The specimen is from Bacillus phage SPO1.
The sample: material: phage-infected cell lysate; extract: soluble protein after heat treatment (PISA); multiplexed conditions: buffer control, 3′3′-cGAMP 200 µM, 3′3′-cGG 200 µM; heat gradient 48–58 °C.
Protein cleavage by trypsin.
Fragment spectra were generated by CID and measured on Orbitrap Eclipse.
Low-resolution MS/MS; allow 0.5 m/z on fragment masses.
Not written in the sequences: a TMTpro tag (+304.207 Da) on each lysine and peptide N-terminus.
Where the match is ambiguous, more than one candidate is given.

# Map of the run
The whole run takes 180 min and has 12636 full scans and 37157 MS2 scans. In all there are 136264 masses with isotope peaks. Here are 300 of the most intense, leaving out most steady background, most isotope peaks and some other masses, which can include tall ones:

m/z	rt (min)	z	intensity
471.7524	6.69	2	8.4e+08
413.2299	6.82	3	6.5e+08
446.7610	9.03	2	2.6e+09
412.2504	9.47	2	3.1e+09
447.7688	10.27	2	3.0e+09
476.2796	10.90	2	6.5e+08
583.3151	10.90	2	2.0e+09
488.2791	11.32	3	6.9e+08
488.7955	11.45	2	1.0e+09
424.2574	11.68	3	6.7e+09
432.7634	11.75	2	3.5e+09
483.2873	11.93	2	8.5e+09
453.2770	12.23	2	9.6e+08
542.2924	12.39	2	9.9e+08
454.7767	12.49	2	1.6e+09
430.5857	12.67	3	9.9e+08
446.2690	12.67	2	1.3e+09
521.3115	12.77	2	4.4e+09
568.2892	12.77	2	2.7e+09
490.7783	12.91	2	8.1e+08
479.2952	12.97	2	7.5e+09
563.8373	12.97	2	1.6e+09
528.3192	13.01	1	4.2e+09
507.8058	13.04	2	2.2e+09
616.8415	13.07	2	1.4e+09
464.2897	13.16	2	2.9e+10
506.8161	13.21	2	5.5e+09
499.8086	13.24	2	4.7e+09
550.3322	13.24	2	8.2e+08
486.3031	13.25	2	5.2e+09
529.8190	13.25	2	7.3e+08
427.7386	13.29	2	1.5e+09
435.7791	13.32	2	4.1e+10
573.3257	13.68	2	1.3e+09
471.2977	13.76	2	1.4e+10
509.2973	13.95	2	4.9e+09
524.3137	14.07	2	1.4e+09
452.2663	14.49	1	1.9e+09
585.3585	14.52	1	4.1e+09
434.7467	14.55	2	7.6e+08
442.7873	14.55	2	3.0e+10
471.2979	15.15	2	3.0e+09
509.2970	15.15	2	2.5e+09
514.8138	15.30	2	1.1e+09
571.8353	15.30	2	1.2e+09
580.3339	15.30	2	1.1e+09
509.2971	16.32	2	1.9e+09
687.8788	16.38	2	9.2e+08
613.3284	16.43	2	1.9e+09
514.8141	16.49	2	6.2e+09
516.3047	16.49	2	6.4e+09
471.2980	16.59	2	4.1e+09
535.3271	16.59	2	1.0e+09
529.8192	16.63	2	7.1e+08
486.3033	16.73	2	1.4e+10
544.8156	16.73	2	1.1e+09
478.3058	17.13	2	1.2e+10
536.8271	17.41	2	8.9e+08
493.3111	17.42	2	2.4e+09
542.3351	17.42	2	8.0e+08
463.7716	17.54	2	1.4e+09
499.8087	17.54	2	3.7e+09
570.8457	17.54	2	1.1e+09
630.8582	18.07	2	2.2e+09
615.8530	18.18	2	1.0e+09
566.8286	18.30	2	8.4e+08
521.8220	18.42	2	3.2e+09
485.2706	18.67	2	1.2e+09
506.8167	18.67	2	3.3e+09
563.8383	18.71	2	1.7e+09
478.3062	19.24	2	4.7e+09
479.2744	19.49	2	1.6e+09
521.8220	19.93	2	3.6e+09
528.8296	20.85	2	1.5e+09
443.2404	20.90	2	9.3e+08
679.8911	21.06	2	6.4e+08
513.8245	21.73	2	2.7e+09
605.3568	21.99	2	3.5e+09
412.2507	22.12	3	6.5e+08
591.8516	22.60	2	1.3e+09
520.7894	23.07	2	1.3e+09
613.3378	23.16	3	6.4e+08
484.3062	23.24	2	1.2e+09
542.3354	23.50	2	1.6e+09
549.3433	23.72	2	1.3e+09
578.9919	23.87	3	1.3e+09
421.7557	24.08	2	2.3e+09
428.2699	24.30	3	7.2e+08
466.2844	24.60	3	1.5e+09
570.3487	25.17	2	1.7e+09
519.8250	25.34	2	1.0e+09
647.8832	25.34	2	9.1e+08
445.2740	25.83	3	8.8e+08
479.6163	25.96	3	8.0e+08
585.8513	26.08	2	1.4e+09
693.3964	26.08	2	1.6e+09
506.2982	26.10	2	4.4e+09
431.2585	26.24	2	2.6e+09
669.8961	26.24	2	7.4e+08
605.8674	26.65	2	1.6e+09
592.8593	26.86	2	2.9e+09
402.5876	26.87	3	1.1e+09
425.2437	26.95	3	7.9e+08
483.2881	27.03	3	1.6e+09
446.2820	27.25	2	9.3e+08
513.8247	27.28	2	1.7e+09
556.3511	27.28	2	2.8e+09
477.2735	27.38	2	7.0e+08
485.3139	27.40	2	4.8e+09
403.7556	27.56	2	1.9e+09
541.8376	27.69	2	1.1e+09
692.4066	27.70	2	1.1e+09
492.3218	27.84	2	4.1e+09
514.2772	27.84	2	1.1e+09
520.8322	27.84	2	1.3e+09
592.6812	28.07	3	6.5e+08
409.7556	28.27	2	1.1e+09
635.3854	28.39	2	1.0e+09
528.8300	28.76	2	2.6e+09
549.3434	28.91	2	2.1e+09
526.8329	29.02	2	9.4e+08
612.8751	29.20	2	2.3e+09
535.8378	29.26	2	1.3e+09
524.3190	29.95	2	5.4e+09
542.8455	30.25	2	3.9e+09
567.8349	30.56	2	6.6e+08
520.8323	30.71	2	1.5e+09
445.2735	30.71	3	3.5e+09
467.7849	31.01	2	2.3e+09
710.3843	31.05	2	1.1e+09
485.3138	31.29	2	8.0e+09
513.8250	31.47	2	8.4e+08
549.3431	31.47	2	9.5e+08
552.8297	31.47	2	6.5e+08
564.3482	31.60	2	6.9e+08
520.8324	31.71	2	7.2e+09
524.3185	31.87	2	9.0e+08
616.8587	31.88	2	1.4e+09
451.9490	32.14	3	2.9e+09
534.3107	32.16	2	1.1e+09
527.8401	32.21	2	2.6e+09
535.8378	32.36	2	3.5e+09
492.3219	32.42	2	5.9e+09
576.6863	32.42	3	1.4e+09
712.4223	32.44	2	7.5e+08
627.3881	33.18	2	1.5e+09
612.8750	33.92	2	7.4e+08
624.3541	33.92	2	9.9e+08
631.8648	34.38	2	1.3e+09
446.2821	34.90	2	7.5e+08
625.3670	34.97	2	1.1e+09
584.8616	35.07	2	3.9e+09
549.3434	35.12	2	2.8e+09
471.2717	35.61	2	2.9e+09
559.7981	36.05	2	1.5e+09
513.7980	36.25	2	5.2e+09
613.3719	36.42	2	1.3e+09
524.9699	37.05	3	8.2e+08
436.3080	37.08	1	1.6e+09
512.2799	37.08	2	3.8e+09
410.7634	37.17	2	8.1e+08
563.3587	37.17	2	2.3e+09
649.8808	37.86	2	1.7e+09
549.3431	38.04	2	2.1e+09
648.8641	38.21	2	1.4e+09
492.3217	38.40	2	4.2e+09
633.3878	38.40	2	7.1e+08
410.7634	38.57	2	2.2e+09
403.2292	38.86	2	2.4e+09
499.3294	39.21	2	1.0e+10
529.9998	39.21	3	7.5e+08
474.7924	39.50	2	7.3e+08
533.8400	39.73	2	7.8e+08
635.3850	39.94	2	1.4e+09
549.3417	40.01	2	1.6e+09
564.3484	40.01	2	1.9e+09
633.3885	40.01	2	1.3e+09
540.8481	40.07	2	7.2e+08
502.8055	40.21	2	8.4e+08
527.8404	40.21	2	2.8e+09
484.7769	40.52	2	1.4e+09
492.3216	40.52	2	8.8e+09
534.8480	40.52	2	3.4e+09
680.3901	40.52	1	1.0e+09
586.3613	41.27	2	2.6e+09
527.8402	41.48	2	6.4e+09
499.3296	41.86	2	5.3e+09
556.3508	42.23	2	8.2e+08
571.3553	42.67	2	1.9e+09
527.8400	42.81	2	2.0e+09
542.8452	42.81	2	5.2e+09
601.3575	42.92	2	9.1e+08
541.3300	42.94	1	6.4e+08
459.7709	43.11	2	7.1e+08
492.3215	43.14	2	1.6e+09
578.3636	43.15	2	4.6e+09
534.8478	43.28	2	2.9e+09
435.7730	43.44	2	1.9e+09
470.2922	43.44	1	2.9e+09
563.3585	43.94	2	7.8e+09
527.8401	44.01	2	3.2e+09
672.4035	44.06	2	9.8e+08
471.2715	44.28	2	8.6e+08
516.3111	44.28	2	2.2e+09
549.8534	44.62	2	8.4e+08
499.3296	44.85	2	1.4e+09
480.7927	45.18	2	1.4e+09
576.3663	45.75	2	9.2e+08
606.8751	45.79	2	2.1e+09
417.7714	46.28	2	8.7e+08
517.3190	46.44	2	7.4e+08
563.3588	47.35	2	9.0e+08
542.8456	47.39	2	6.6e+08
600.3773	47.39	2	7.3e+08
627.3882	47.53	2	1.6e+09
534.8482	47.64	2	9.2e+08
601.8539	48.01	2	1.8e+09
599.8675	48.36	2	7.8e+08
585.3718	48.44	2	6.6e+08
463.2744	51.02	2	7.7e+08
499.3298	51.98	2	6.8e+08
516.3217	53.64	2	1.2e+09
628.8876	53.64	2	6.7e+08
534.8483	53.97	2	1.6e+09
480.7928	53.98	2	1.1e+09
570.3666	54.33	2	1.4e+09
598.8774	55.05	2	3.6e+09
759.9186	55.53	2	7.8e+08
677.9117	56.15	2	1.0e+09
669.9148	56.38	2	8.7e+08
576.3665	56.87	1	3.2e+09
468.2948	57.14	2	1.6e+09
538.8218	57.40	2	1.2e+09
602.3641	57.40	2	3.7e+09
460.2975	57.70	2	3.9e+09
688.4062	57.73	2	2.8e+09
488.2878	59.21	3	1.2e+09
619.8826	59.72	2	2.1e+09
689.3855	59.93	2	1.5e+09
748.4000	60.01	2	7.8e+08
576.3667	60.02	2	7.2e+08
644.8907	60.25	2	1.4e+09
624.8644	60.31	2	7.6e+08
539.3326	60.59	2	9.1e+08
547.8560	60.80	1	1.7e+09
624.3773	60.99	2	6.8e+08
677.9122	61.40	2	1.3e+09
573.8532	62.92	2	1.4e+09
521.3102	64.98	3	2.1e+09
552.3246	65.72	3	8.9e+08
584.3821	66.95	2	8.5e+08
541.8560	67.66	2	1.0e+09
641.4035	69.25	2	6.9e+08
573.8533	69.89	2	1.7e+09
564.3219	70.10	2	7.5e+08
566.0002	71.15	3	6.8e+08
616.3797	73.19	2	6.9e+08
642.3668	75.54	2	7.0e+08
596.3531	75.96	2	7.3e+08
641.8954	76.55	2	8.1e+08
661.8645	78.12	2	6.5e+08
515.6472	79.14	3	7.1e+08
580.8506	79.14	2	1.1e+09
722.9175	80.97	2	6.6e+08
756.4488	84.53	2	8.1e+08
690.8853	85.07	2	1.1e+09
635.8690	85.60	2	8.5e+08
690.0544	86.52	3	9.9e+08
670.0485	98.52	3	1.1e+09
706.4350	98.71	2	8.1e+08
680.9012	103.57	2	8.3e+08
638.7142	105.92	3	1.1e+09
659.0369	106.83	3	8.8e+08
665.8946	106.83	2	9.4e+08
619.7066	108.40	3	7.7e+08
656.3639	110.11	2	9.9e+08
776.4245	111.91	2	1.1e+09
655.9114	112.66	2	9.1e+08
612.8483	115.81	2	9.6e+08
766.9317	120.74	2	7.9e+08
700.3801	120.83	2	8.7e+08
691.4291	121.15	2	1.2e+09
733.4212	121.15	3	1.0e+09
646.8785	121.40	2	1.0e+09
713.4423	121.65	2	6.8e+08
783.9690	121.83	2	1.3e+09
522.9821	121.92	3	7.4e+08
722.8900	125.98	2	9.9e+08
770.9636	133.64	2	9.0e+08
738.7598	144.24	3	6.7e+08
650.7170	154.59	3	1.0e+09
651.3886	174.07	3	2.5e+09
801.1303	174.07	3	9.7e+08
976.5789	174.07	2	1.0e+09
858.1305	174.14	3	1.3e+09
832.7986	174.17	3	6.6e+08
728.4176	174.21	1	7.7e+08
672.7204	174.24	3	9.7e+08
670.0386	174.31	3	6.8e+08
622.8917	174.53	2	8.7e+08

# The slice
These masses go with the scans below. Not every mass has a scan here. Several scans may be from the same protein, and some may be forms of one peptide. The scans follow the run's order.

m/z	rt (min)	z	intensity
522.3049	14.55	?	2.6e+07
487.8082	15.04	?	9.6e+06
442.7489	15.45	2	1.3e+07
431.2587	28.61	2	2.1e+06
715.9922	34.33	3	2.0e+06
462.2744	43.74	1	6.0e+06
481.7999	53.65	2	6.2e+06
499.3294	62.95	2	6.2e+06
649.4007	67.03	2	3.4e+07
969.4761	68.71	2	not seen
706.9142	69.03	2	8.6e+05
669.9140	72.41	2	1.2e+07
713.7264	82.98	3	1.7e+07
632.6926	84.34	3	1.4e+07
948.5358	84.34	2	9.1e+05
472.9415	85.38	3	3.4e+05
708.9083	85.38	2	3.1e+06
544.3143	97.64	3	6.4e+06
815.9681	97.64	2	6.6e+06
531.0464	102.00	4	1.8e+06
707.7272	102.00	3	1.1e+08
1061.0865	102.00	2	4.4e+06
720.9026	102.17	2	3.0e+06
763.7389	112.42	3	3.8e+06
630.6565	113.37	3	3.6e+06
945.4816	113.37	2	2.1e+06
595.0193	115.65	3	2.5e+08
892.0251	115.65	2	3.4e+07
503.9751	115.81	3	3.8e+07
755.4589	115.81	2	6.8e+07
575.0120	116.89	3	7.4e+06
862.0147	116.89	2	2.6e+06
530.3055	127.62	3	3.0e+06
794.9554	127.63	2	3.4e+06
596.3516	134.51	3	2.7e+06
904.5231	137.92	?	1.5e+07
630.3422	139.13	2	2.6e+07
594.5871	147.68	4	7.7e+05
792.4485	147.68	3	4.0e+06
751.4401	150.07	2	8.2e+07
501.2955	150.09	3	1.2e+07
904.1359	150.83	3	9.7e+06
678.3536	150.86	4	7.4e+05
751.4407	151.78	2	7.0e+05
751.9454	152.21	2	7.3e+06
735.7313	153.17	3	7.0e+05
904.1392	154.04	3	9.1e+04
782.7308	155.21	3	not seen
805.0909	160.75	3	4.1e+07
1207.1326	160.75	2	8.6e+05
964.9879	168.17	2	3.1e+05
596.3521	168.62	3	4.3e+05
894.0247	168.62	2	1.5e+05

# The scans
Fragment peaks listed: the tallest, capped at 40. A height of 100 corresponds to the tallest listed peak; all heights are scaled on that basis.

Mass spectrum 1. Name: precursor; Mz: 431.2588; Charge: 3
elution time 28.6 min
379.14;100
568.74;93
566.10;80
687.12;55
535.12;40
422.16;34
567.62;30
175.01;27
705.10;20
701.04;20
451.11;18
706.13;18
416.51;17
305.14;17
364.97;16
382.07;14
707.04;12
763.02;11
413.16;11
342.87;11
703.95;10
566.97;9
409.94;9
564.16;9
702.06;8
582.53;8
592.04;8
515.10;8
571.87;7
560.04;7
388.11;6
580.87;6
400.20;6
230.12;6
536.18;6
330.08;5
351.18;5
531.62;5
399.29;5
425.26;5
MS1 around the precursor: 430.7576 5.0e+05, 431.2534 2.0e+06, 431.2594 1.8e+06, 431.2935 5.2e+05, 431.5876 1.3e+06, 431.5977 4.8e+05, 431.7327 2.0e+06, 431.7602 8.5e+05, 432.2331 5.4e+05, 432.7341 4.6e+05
Peak identities: none
Top hit: unassigned

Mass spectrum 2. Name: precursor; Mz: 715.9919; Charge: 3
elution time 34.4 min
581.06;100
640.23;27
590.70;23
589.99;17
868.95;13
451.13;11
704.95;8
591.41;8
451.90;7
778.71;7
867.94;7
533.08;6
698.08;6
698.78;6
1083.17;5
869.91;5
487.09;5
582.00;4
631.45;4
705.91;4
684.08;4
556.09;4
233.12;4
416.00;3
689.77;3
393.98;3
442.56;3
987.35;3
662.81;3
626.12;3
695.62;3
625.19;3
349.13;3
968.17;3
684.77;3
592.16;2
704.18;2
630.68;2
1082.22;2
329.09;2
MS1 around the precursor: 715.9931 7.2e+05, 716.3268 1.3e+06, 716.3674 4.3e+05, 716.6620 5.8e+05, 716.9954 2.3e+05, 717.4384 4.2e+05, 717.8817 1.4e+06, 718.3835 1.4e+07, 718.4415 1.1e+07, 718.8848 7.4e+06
Peak identities:
  704.95 y6
  1082.22 y9
  556.09 b2
  329.09 b3++
  451.13 b5++
  589.99 b7++
  581.06 b7-H2O++
  640.23 b3-NH3 or b8++
  705.91 y6 isotope
Top hit: NHTEDYDVYNSEAER (0.90)
Source protein: Gene 33 protein (33, P06226)

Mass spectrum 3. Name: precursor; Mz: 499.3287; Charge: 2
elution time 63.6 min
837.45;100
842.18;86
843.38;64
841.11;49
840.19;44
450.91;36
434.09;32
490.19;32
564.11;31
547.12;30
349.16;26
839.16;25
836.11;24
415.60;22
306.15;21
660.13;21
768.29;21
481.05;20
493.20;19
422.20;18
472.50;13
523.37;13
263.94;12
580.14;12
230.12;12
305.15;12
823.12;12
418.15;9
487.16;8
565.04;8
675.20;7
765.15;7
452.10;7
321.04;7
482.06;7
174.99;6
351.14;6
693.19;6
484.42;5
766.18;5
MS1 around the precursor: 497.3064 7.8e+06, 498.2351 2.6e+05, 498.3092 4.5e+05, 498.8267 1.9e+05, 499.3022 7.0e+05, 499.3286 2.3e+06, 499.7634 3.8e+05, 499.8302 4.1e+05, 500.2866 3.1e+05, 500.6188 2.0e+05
Peak identities: none
Top hit: no confident match

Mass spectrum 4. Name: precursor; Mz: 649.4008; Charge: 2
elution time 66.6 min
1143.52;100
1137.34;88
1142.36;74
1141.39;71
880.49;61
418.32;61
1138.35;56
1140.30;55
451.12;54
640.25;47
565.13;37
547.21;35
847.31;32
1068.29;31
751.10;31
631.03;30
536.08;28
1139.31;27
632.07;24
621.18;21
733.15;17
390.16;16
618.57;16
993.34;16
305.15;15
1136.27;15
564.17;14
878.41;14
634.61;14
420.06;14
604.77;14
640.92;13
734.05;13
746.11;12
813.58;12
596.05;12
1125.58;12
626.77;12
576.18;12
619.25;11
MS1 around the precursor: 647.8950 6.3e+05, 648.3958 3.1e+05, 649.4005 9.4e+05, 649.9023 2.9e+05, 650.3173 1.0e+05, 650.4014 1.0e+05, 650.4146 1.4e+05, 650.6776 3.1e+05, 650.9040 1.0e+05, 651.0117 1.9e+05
Peak identities: none
Top hit: no confident match

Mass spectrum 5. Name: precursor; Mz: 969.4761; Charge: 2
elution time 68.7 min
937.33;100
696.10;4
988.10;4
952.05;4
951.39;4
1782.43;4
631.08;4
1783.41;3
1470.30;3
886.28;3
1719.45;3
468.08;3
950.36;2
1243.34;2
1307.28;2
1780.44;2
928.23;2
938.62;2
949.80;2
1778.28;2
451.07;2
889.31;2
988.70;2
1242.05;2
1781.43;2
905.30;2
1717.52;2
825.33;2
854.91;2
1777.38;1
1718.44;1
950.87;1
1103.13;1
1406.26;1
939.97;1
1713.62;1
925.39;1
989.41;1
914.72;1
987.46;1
Peak identities:
  451.07 y1
  696.10 y4
  988.10 y6
  1307.28 y9
  468.08 b1
  631.08 b2
  950.36 b5
Top hit: YYGM(ox)DYEGSTK (0.90)
Source protein: Gene 33 protein (33, P06226)

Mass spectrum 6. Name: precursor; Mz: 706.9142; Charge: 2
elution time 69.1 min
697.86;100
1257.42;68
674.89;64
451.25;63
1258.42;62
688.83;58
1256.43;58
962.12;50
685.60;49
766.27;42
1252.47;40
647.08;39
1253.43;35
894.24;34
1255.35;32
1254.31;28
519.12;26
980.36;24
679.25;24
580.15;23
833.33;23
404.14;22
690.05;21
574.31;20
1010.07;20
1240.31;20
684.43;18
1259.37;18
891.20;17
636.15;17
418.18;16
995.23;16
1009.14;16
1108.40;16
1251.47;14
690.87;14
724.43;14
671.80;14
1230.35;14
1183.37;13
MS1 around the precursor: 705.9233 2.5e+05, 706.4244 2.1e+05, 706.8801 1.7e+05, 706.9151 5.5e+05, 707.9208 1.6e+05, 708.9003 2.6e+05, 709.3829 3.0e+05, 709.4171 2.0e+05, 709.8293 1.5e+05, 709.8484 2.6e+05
Peak identities:
  451.25 y1
  580.15 y2
  679.25 y3
  766.27 y4
  995.23 y6
  418.18 b1
  647.08 b3
  833.33 b5
  697.86 prec-H2O++
Top hit: LNDSVEK (0.98)

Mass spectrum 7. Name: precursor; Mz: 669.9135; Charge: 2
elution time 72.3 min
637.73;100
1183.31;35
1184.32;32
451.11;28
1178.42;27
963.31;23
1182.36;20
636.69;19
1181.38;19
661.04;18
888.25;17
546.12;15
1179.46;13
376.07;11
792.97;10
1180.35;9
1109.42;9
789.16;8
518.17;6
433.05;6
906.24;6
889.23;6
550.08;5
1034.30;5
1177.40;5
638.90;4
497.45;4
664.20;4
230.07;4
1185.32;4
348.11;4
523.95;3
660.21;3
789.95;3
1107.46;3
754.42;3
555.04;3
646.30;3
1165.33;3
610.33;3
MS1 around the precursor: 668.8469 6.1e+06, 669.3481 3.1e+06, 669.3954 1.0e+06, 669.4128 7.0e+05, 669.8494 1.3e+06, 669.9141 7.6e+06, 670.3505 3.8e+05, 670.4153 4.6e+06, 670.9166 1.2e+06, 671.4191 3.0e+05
Peak identities:
  451.11 y1
  550.08 y2
  664.20 y3
  906.24 y5
  963.31 y6
  376.07 b1
  546.12 b3
  789.16 b5
  888.25 b6
  646.30 y3-H2O
  348.11 a1
  518.17 a3
Top hit: AGLENVK (0.98)

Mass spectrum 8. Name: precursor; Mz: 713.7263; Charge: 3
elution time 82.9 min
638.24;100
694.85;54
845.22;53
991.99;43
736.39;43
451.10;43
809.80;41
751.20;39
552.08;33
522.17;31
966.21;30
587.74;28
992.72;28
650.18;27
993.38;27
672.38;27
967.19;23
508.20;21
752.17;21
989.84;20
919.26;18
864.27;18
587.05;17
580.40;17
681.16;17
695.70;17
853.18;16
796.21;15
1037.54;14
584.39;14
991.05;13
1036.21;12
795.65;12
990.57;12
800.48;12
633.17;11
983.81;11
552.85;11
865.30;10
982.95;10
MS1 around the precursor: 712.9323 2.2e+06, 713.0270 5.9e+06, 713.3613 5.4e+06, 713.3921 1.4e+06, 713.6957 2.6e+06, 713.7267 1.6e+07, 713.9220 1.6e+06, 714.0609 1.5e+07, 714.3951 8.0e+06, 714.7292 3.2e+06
Peak identities:
  451.10 y1
  522.17 y2
  650.18 y3
  751.20 y4
  864.27 y5
  587.05 y8++
  672.38 y10++
  796.21 b5
  853.18 b6
  552.08 b8++
  638.24 b10++
  694.85 b11++
  809.80 b13++
  845.22 b14++
  633.17 y3-NH3
  752.17 y4 isotope
  865.30 y5 isotope
Top hit: GYAAEGIHGDLTQAK (0.99)

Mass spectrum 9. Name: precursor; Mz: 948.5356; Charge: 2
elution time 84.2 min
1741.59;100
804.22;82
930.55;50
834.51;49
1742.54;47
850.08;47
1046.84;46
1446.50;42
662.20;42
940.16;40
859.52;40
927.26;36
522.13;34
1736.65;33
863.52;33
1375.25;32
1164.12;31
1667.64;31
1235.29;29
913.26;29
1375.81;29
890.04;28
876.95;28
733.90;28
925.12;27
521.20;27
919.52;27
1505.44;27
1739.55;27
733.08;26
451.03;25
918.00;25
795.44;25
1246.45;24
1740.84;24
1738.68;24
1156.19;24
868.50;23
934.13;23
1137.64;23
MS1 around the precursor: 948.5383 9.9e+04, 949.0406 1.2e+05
Peak identities:
  451.03 y1
  522.13 y2
  850.08 y5
  662.20 b4
  733.08 b5
  804.22 b6
  1246.45 b10
Top hit: SQAAAALEAEQAK (0.99)

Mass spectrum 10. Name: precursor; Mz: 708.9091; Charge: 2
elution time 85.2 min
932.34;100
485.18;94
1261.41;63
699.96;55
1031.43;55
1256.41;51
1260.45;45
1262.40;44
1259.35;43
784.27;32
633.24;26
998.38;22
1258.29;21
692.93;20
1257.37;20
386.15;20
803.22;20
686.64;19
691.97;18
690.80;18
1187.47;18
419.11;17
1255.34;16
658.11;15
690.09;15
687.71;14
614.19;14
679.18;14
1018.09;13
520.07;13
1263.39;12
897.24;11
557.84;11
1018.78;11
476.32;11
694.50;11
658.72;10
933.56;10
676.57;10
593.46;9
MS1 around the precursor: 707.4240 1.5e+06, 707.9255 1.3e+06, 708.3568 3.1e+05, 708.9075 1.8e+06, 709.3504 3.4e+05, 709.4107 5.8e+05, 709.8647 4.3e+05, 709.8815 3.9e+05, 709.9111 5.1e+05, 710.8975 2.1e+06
Peak identities:
  386.15 y3
  485.18 y4
  614.19 y5
  784.27 y7
  897.24 y8
  998.38 y9
  419.11 b1
  520.07 b2
  633.24 b3
  803.22 b5
  932.34 b6
  1031.43 b7
  699.96 prec-H2O++
Top hit: NTIGIEVPNR (0.99)

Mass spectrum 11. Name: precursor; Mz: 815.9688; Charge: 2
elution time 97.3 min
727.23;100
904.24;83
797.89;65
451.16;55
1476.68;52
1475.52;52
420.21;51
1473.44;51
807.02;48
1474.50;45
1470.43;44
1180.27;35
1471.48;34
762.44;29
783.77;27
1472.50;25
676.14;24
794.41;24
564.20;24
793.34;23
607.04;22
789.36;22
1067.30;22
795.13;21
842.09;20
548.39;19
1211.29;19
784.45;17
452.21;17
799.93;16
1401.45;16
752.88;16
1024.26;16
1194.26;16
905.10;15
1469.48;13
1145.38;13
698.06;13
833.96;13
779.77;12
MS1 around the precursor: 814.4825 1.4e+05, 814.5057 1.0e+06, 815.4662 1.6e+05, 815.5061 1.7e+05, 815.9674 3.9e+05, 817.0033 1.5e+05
Peak identities:
  451.16 y1
  564.20 y2
  727.23 y3
  420.21 b1
  676.14 b3
  789.36 b4
  904.24 b5
  1067.30 b6
  1180.27 b7
  807.02 prec-H2O++
  452.21 y1 isotope
  905.10 b5 isotope
Top hit: DQQIDYLK (0.99)

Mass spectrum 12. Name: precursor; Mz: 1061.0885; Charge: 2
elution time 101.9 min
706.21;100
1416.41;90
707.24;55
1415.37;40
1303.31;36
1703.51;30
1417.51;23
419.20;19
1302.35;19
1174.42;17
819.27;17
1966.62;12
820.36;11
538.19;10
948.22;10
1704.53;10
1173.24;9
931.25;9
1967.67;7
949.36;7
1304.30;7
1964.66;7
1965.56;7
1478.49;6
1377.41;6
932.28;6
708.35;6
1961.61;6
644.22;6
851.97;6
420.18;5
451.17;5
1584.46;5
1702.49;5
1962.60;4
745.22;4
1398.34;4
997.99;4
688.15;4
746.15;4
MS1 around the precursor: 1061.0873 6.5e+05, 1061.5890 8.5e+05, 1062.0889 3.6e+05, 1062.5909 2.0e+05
Peak identities:
  451.17 y1
  538.19 y2
  706.21 y4
  819.27 y5
  948.22 y6
  1702.49 y13
  851.97 y13++
  419.20 b1
  644.22 b3
  745.22 b4
  931.25 b6
  1173.24 b8
  1302.35 b9
  1415.37 b10
  688.15 y4-H2O
  1398.34 b10-NH3
  420.18 b1 isotope
  707.24 y4 isotope
  820.36 y5 isotope
  932.28 b6 isotope
  949.36 y6 isotope
Top hit: NPQTGEEIEIPASK (0.99)

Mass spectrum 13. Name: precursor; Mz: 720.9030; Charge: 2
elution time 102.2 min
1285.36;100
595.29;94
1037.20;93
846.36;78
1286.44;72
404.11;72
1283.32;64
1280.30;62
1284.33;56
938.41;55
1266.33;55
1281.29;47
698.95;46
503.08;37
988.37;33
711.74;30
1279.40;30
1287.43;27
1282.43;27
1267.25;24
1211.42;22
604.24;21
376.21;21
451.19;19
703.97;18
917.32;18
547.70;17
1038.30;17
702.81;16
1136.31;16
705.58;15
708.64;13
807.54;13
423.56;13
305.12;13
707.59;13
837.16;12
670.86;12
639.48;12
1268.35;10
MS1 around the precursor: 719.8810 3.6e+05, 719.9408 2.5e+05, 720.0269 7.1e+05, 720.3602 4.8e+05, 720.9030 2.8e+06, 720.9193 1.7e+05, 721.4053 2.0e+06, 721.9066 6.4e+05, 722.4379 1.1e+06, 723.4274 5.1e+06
Peak identities:
  595.29 y5
  837.16 y7
  938.41 y8
  1037.20 y9
  404.11 b1
  503.08 b2
  604.24 b3
  846.36 b5
  917.32 b6
  988.37 b7
  1266.33 b9
  376.21 a1
  711.74 prec-H2O++
  1038.30 y9 isotope
  1267.25 b9 isotope
Top hit: VVTIEAAYDR (0.99)
Source protein: Gene 33 protein (33, P06226)

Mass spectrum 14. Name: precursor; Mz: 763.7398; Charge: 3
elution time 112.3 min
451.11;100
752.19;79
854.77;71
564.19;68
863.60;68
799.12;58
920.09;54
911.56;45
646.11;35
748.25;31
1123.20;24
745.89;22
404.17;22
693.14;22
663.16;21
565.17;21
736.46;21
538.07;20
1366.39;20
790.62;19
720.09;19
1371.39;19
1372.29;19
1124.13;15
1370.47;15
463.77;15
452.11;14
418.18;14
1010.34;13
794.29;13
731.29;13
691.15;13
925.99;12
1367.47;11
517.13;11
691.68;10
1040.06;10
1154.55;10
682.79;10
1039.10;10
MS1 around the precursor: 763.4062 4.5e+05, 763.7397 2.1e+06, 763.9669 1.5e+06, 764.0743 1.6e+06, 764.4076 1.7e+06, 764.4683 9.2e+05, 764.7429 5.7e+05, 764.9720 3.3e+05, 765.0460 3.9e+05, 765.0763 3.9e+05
Peak identities:
  451.11 y1
  564.19 y2
  693.14 y3
  794.29 y4
  418.18 b1
  463.77 b5++
  691.15 b9++
  748.25 b10++
  799.12 b11++
  863.60 b12++
  920.09 b13++
  452.11 y1 isotope
  565.17 y2 isotope
Top hit: IDM(ox)VM(ox)INNNNTELK (0.99)

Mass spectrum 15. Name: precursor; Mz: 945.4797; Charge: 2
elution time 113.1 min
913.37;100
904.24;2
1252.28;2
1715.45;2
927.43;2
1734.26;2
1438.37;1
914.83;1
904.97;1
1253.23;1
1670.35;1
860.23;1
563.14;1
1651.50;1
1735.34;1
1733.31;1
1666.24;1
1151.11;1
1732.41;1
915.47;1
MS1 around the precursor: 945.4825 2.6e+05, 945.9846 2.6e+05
Peak identities: none
Top hit: M(ox)SVTYQALLSGEDR (0.90)
Source protein: Gene 33 protein (33, P06226)

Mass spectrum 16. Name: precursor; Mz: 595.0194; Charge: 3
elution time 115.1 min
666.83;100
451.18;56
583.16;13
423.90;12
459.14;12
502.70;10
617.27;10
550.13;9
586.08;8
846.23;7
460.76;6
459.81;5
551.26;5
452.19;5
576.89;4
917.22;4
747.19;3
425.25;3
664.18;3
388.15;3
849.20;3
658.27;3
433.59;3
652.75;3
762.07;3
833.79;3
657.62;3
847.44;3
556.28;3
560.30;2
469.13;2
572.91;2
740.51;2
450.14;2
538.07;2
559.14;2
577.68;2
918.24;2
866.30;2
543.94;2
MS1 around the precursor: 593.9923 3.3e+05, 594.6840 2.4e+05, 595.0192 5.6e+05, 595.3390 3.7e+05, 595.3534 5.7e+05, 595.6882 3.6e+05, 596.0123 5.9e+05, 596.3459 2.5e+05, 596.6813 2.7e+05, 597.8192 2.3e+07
Peak identities:
  451.18 y1
  550.13 y2
  664.18 y3
  866.30 y5
  433.59 y5++
  469.13 y6++
  747.19 b4
  846.23 b5
  423.90 b5++
  917.22 b6
  459.14 b6++
  502.70 b7++
  617.27 b9++
  666.83 b10++
  452.19 y1 isotope
  918.24 b6 isotope
Top hit: VETLVASDNVK (0.99)

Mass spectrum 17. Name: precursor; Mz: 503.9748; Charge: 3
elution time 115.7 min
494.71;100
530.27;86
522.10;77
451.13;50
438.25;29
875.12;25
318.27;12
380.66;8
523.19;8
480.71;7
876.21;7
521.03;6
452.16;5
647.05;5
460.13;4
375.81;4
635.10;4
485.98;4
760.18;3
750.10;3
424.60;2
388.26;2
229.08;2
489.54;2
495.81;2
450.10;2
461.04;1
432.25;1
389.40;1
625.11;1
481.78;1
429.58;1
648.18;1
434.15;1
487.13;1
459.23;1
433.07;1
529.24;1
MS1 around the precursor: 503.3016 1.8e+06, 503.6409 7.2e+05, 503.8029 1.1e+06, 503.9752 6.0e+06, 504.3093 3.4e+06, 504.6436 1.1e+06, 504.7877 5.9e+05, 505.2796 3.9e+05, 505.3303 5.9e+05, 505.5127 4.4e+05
Peak identities:
  451.13 y1
  522.10 y2
  635.10 y3
  318.27 y3++
  750.10 y4
  375.81 y4++
  647.05 b3
  760.18 b4
  380.66 b4++
  875.12 b5
  438.25 b5++
  494.71 b6++
  530.27 b7++
  521.03 b7-H2O++
  452.16 y1 isotope
  523.19 y2 isotope
  648.18 b3 isotope
  876.21 b5 isotope
Top hit: EVNLDIAK (0.85) / QDVIDIAK (0.10)

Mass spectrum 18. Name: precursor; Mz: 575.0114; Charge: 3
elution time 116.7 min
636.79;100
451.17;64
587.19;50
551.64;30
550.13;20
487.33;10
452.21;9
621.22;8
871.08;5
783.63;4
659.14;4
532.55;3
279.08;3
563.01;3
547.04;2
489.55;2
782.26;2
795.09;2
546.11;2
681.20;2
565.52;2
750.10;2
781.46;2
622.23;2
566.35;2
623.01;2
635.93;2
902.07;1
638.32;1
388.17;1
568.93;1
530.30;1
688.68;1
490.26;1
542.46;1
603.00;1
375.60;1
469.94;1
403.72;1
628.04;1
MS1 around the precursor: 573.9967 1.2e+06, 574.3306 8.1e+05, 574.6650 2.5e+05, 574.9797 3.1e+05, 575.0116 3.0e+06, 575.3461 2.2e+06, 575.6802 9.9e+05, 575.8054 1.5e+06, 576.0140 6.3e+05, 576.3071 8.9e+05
Peak identities:
  451.17 y1
  550.13 y2
  621.22 y3
  532.55 y7++
  659.14 b3
  487.33 b6++
  551.64 b7++
  587.19 b8++
  636.79 b9++
  452.21 y1 isotope
  622.23 y3 isotope
Top hit: QILNEAEAVK (0.99)

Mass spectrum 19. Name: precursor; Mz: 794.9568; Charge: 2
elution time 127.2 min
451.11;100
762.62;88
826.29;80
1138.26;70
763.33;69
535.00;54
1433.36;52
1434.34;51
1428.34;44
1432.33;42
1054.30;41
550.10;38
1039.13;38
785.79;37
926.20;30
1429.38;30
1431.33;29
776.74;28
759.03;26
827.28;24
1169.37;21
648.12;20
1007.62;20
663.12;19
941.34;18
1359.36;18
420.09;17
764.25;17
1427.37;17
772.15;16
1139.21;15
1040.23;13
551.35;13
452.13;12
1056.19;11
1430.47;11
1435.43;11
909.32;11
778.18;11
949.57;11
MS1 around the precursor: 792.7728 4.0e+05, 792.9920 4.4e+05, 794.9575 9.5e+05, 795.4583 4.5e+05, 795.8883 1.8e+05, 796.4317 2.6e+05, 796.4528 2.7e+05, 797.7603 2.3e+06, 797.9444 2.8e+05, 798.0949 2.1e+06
Peak identities:
  451.11 y1
  550.10 y2
  663.12 y3
  826.29 y4
  941.34 y5
  1054.30 y6
  1169.37 y7
  420.09 b1
  535.00 b2
  648.12 b3
  926.20 b5
  1138.26 b7
  785.79 prec-H2O++
  452.13 y1 isotope
  827.28 y4 isotope
  1139.21 b7 isotope
Top hit: DDIDYLVK (0.99)

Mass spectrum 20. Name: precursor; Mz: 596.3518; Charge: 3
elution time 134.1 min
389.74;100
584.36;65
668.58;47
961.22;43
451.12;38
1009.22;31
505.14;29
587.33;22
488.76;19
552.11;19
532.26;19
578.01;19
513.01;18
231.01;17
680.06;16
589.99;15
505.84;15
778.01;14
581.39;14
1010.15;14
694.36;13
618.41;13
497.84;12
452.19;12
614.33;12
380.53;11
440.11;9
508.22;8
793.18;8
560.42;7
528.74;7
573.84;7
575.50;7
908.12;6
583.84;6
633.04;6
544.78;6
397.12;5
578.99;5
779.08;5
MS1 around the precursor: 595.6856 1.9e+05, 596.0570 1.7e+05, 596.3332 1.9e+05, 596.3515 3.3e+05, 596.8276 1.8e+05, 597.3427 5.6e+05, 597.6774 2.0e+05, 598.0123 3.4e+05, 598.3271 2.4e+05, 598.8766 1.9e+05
Peak identities:
  451.12 y1
  552.11 y2
  389.74 y4++
  497.84 y6++
  581.39 b2
  694.36 b3
  793.18 b4
  397.12 b4++
  908.12 b5
  1009.22 b6
  505.14 b6++
  618.41 b8++
  668.58 b9++
  488.76 y6-H2O++
  544.78 b7-H2O++
  440.11 y5++ or a1
  452.19 y1 isotope
  1010.15 b6 isotope
Top hit: YLLVDTPETK (0.99)

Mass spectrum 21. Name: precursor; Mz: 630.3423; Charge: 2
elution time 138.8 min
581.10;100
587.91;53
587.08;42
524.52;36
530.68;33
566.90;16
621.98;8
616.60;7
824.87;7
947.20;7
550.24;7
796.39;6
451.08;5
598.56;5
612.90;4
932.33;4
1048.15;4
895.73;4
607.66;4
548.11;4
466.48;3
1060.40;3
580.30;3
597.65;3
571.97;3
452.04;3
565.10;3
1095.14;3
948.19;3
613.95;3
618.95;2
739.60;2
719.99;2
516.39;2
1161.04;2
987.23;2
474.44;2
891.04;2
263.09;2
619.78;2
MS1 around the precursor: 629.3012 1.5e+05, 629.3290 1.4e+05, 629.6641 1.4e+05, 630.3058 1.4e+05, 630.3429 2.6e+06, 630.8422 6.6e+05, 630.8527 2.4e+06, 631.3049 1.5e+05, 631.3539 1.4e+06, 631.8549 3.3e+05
Peak identities: none
Top hit: no reliable match

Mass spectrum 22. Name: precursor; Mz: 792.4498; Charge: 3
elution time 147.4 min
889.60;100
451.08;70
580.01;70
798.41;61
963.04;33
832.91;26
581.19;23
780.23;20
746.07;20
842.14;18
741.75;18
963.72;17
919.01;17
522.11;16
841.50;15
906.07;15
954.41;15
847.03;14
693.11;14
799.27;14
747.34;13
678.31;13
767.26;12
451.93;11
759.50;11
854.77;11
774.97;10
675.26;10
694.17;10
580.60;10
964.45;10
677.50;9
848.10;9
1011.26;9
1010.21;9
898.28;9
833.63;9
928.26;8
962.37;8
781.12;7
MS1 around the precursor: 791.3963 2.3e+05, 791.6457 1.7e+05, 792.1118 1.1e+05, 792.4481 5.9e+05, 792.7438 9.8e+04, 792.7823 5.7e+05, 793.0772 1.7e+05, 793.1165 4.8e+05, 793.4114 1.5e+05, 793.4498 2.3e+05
Peak identities:
  451.08 y1
  580.01 y2
  693.11 y3
  780.23 y4
  746.07 b5
  847.03 b6
  1010.21 b7
  677.50 b10++
  741.75 b11++
  798.41 b12++
  898.28 b14++
  963.04 b15++
  451.93 y1 isotope
  781.12 y4 isotope
  848.10 b6 isotope
Top hit: GTALVTYTNEQLSLEK (0.90)

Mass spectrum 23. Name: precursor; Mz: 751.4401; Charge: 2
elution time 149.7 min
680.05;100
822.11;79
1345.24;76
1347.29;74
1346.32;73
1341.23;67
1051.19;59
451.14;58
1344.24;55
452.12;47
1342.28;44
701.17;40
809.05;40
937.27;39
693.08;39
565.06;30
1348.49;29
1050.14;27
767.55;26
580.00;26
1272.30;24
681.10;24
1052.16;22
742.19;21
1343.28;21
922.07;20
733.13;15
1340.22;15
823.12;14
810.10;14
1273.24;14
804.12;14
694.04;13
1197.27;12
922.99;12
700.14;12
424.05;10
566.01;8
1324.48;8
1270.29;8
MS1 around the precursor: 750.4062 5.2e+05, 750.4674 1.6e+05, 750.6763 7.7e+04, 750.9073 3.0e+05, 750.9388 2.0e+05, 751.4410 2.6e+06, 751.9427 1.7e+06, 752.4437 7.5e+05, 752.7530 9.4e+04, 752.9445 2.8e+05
Peak identities:
  451.14 y1
  580.00 y2
  693.08 y3
  822.11 y4
  937.27 y5
  1050.14 y6
  565.06 b2
  680.05 b3
  809.05 b4
  922.07 b5
  1051.19 b6
  804.12 y4-H2O
  424.05 a1
  742.19 prec-H2O++
  566.01 b2 isotope
  681.10 b3 isotope
  694.04 y3 isotope
  810.10 b4 isotope
  823.12 y4 isotope
  922.99 b5 isotope
  1052.16 b6 isotope
Top hit: FLDELEK (0.99)
Source protein: Gene 33 protein (33, P06226)

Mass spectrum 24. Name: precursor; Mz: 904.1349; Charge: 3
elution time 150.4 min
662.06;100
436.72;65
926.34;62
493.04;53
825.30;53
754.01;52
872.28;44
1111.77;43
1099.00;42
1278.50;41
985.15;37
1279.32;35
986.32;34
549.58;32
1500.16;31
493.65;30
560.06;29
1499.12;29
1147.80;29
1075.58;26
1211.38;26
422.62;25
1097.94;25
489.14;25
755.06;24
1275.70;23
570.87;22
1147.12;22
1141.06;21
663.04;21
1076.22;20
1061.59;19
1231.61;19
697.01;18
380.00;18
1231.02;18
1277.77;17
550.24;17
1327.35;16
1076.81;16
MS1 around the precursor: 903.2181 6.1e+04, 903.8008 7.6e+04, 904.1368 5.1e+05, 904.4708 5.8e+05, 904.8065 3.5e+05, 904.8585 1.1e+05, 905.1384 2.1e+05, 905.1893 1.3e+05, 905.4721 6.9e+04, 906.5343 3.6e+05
Peak identities:
  489.14 y5
  560.06 y6
  697.01 y7
  754.01 y8
  825.30 y9
  926.34 y10
  570.87 y12++
  662.06 b4
  380.00 b5++
  872.28 b6
  436.72 b6++
  985.15 b7
  1211.38 b9
  1076.22 b18++
  1111.77 b19++
  1147.12 b20++
  1231.02 b22-H2O++
  663.04 b4 isotope
  755.06 y8 isotope
Top hit: GDANPILLIDEDDVTAGHAASVGR (0.99)

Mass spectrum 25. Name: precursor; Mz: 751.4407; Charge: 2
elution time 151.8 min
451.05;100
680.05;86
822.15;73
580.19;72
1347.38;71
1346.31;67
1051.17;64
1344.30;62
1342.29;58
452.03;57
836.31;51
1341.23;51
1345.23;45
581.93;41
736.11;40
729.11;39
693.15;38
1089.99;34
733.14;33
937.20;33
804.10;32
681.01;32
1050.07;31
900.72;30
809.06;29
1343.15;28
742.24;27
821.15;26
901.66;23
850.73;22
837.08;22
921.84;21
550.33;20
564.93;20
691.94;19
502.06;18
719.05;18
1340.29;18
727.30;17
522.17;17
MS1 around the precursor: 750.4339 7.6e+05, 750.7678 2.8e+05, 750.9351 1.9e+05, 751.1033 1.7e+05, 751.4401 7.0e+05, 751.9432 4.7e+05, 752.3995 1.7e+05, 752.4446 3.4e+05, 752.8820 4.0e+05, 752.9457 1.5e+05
The same precursor as scan 23, but 2 min later. Shared peaks include that scan's b3, b4, b6, y1, y2, y3, y4 and y5.
Peak identities:
  451.05 y1
  580.19 y2
  693.15 y3
  822.15 y4
  937.20 y5
  564.93 b2
  680.05 b3
  809.06 b4
  1051.17 b6
  742.24 prec-H2O++
  681.01 b3 isotope
Top hit: FLDELEK (0.98)
Source protein: Gene 33 protein (33, P06226)

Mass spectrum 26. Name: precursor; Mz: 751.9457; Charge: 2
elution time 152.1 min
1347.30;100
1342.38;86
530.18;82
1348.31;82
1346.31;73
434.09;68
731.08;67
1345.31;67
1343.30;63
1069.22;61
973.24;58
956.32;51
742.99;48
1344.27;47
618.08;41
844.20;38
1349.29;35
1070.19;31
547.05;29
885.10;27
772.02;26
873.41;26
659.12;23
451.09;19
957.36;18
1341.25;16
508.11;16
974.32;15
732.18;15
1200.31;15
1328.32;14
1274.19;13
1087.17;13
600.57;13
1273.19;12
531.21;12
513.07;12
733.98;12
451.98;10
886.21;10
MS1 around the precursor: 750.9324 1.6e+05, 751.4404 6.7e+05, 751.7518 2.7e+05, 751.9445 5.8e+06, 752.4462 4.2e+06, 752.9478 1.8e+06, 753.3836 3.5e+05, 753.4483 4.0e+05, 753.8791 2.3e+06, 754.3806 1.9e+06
Peak identities:
  530.18 y4
  659.12 y5
  772.02 y6
  885.10 y7
  956.32 y8
  1069.22 y9
  434.09 b1
  547.05 b2
  618.08 b3
  731.08 b4
  844.20 b5
  973.24 b6
  1087.17 b7
  1200.31 b8
  1328.32 b9
  513.07 y4-NH3
  742.99 prec-H2O++
  531.21 y4 isotope
  732.18 b4 isotope
  886.21 y7 isotope
  957.36 y8 isotope
  974.32 b6 isotope
  1070.19 y9 isotope
Top hit: EIALLENLQR (0.99)

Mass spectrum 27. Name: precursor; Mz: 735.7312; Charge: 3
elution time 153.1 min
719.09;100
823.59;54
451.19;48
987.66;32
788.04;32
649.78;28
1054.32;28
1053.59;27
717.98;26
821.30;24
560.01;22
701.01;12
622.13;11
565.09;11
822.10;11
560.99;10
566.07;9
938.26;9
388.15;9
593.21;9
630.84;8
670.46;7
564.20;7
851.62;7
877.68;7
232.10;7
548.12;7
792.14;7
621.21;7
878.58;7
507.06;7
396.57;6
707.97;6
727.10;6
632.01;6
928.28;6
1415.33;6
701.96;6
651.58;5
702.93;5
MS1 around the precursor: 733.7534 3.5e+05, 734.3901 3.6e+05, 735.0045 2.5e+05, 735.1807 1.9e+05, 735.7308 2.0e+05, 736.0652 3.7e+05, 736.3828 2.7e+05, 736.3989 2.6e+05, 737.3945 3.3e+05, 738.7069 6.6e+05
Peak identities:
  232.10 y2
  388.15 y4
  560.01 y6
  928.28 b6
  593.21 b9++
  649.78 b10++
  788.04 b12++
  823.59 b13++
  851.62 b14++
  938.26 b16++
  987.66 b17++
  727.10 y8-NH3
  821.30 y17-H2O++
  560.99 y6 isotope
Top hit: LQPEGVAGELYIAGDGVGR (0.90)

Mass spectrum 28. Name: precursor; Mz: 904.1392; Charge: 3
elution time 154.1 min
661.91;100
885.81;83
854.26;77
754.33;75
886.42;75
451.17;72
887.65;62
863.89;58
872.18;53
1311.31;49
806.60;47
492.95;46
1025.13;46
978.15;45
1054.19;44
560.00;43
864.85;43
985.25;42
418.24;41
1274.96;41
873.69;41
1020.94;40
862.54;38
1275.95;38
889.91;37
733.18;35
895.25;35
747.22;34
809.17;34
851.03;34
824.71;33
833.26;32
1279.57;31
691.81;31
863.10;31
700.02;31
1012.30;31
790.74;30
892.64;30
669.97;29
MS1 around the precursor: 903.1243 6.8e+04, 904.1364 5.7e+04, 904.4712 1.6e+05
Same precursor as scan 24, but 4 min later. Recurring here: scan 24's b4, b6, b7, y6 and y8.
Peak identities:
  560.00 y6
  754.33 y8
  806.60 y16++
  863.10 y17++
  661.91 b4
  872.18 b6
  985.25 b7
  892.64 b14++
  1025.13 y11 or y20++
Top hit: GDANPILLIDEDDVTAGHAASVGR (0.90)

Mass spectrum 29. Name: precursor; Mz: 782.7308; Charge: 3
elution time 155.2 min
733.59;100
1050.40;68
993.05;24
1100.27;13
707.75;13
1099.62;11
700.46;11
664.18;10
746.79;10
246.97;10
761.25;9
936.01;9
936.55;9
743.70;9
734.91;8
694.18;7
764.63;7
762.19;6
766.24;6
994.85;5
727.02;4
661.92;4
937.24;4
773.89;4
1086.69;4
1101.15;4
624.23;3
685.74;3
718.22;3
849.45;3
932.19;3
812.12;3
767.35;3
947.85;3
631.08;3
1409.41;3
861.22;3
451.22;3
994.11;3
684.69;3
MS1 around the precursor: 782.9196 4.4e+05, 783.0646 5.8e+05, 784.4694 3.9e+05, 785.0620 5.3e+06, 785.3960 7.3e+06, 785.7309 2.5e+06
Peak identities:
  246.97 y2
  947.85 y17++
  664.18 b9++
  707.75 b10++
  936.55 b14++
  993.05 b15++
  1050.40 b16++
  1100.27 b17++
  849.45 b13-H2O++
Top hit: M(ox)SVTYQALLSGEDRLDVE (0.95)
Source protein: Gene 33 protein (33, P06226)

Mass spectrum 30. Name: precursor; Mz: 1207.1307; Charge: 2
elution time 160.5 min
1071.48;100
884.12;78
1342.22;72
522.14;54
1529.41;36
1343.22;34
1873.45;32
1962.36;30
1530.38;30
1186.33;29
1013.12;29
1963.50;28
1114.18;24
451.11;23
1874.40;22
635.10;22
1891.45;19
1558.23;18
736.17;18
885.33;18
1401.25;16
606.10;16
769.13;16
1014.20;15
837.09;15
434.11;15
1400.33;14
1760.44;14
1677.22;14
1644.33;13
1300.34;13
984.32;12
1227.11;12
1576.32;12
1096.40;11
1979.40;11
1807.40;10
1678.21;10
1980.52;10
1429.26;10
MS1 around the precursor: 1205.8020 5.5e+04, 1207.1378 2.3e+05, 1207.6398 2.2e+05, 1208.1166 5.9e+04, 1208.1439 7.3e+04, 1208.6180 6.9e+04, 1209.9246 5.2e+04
Peak identities:
  451.11 y1
  522.14 y2
  635.10 y3
  736.17 y4
  837.09 y5
  984.32 y6
  1071.48 y7
  1186.33 y8
  1400.33 y10
  1529.41 y11
  606.10 b3
  769.13 b4
  884.12 b5
  1013.12 b6
  1114.18 b7
  1227.11 b8
  1342.22 b9
  1429.26 b10
  1576.32 b11
  1891.45 b14
  1558.23 b11-H2O
  1760.44 b13-H2O
  1873.45 b14-H2O
  434.11 b1 or y1-NH3
  1014.20 b6 isotope
  1343.22 b9 isotope
  1530.38 y11 isotope
  1874.40 b14-H2O isotope
Top hit: EATYDETIDSFTTIAK (0.99)

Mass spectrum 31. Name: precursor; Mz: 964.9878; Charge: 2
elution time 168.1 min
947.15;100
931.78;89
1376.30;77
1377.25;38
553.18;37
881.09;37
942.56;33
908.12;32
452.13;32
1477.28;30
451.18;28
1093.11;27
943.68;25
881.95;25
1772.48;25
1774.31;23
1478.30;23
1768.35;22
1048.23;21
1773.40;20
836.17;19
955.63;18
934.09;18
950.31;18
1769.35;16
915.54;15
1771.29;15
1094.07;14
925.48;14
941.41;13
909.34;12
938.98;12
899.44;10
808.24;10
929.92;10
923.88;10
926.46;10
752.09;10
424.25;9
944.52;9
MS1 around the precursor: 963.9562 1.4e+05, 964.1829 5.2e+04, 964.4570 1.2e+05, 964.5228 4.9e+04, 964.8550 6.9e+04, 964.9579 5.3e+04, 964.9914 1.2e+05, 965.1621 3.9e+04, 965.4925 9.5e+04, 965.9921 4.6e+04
Peak identities:
  752.09 y6
  881.09 y7
  1093.11 y9
  1376.30 y11
  1477.28 y12
  452.13 b1
  553.18 b2
  836.17 b4
  1048.23 b6
  808.24 a4
  955.63 prec-H2O++
  881.95 y7 isotope
  1094.07 y9 isotope
  1377.25 y11 isotope
  1478.30 y12 isotope
Top hit: FTPWPDELAETYR (0.50)

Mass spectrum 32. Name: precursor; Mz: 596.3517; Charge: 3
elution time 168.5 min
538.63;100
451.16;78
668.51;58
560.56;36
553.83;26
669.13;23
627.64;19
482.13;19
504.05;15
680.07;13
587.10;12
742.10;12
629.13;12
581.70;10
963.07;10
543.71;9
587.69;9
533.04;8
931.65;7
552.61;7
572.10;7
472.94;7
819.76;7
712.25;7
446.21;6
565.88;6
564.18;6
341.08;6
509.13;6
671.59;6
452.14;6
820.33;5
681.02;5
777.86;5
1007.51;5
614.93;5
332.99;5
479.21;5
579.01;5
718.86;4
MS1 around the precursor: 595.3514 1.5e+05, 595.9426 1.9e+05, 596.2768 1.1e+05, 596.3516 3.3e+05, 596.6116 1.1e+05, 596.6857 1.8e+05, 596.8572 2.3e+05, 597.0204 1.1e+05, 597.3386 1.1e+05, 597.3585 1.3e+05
The same precursor as scan 20, but 34 min later. The peaks in common include scan 20's b2, b9++ and y1.
Peak identities:
  451.16 y1
  552.61 y2
  581.70 b2
  668.51 b9++
  538.63 y7-H2O++
  452.14 y1 isotope
Top hit: YLLVDTPETK (0.85)

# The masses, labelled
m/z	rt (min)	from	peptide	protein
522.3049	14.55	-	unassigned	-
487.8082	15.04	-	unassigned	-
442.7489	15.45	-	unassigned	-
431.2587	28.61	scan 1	unassigned	-
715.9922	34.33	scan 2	NHTEDYDVYNSEAER	Gene 33 protein (P06226)
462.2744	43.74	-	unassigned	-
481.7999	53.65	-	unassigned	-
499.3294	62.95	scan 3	unassigned	-
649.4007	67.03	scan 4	unassigned	-
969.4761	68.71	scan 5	YYGM(ox)DYEGSTK	Gene 33 protein (P06226)
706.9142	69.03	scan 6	LNDSVEK	-
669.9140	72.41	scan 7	AGLENVK	-
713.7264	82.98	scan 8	GYAAEGIHGDLTQAK	-
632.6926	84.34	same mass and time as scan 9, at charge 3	SQAAAALEAEQAK	-
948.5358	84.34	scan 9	SQAAAALEAEQAK	-
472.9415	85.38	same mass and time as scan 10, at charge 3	NTIGIEVPNR	-
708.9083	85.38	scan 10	NTIGIEVPNR	-
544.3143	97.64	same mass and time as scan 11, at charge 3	DQQIDYLK	-
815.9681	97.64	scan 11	DQQIDYLK	-
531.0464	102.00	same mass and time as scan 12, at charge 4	NPQTGEEIEIPASK	-
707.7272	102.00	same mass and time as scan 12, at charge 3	NPQTGEEIEIPASK	-
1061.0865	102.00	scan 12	NPQTGEEIEIPASK	-
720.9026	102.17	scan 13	VVTIEAAYDR	Gene 33 protein (P06226)
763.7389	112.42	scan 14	IDM(ox)VM(ox)INNNNTELK	-
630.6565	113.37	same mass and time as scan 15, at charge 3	M(ox)SVTYQALLSGEDR	Gene 33 protein (P06226)
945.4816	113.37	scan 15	M(ox)SVTYQALLSGEDR	Gene 33 protein (P06226)
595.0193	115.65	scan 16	VETLVASDNVK	-
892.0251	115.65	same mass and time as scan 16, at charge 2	VETLVASDNVK	-
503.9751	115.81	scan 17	EVNLDIAK	-
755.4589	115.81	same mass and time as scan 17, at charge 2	EVNLDIAK	-
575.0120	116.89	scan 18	QILNEAEAVK	-
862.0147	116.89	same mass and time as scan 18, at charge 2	QILNEAEAVK	-
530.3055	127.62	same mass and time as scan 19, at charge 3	DDIDYLVK	-
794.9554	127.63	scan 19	DDIDYLVK	-
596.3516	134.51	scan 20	YLLVDTPETK	-
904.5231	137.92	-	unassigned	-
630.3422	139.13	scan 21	unassigned	-
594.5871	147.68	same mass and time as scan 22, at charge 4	GTALVTYTNEQLSLEK	-
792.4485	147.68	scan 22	GTALVTYTNEQLSLEK	-
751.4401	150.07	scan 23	FLDELEK	Gene 33 protein (P06226)
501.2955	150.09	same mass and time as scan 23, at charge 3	FLDELEK	Gene 33 protein (P06226)
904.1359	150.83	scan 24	GDANPILLIDEDDVTAGHAASVGR	-
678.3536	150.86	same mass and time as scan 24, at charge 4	GDANPILLIDEDDVTAGHAASVGR	-
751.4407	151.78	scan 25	FLDELEK	Gene 33 protein (P06226)
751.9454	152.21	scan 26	EIALLENLQR	-
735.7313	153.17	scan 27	LQPEGVAGELYIAGDGVGR	-
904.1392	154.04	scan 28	GDANPILLIDEDDVTAGHAASVGR	-
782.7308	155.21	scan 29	M(ox)SVTYQALLSGEDRLDVE	Gene 33 protein (P06226)
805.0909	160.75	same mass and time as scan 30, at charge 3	EATYDETIDSFTTIAK	-
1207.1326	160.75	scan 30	EATYDETIDSFTTIAK	-
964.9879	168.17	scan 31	FTPWPDELAETYR (only a guess)	-
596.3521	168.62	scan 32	YLLVDTPETK	-
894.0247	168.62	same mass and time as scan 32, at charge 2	YLLVDTPETK	-

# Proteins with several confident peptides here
- Scans 2, 5, 13, 15, 23, 25 and 29: 6 peptides of Gene 33 protein (33, P06226). These scans cover residues 4-10, 13-27, 56-65 and 73-101 of its 101 residues.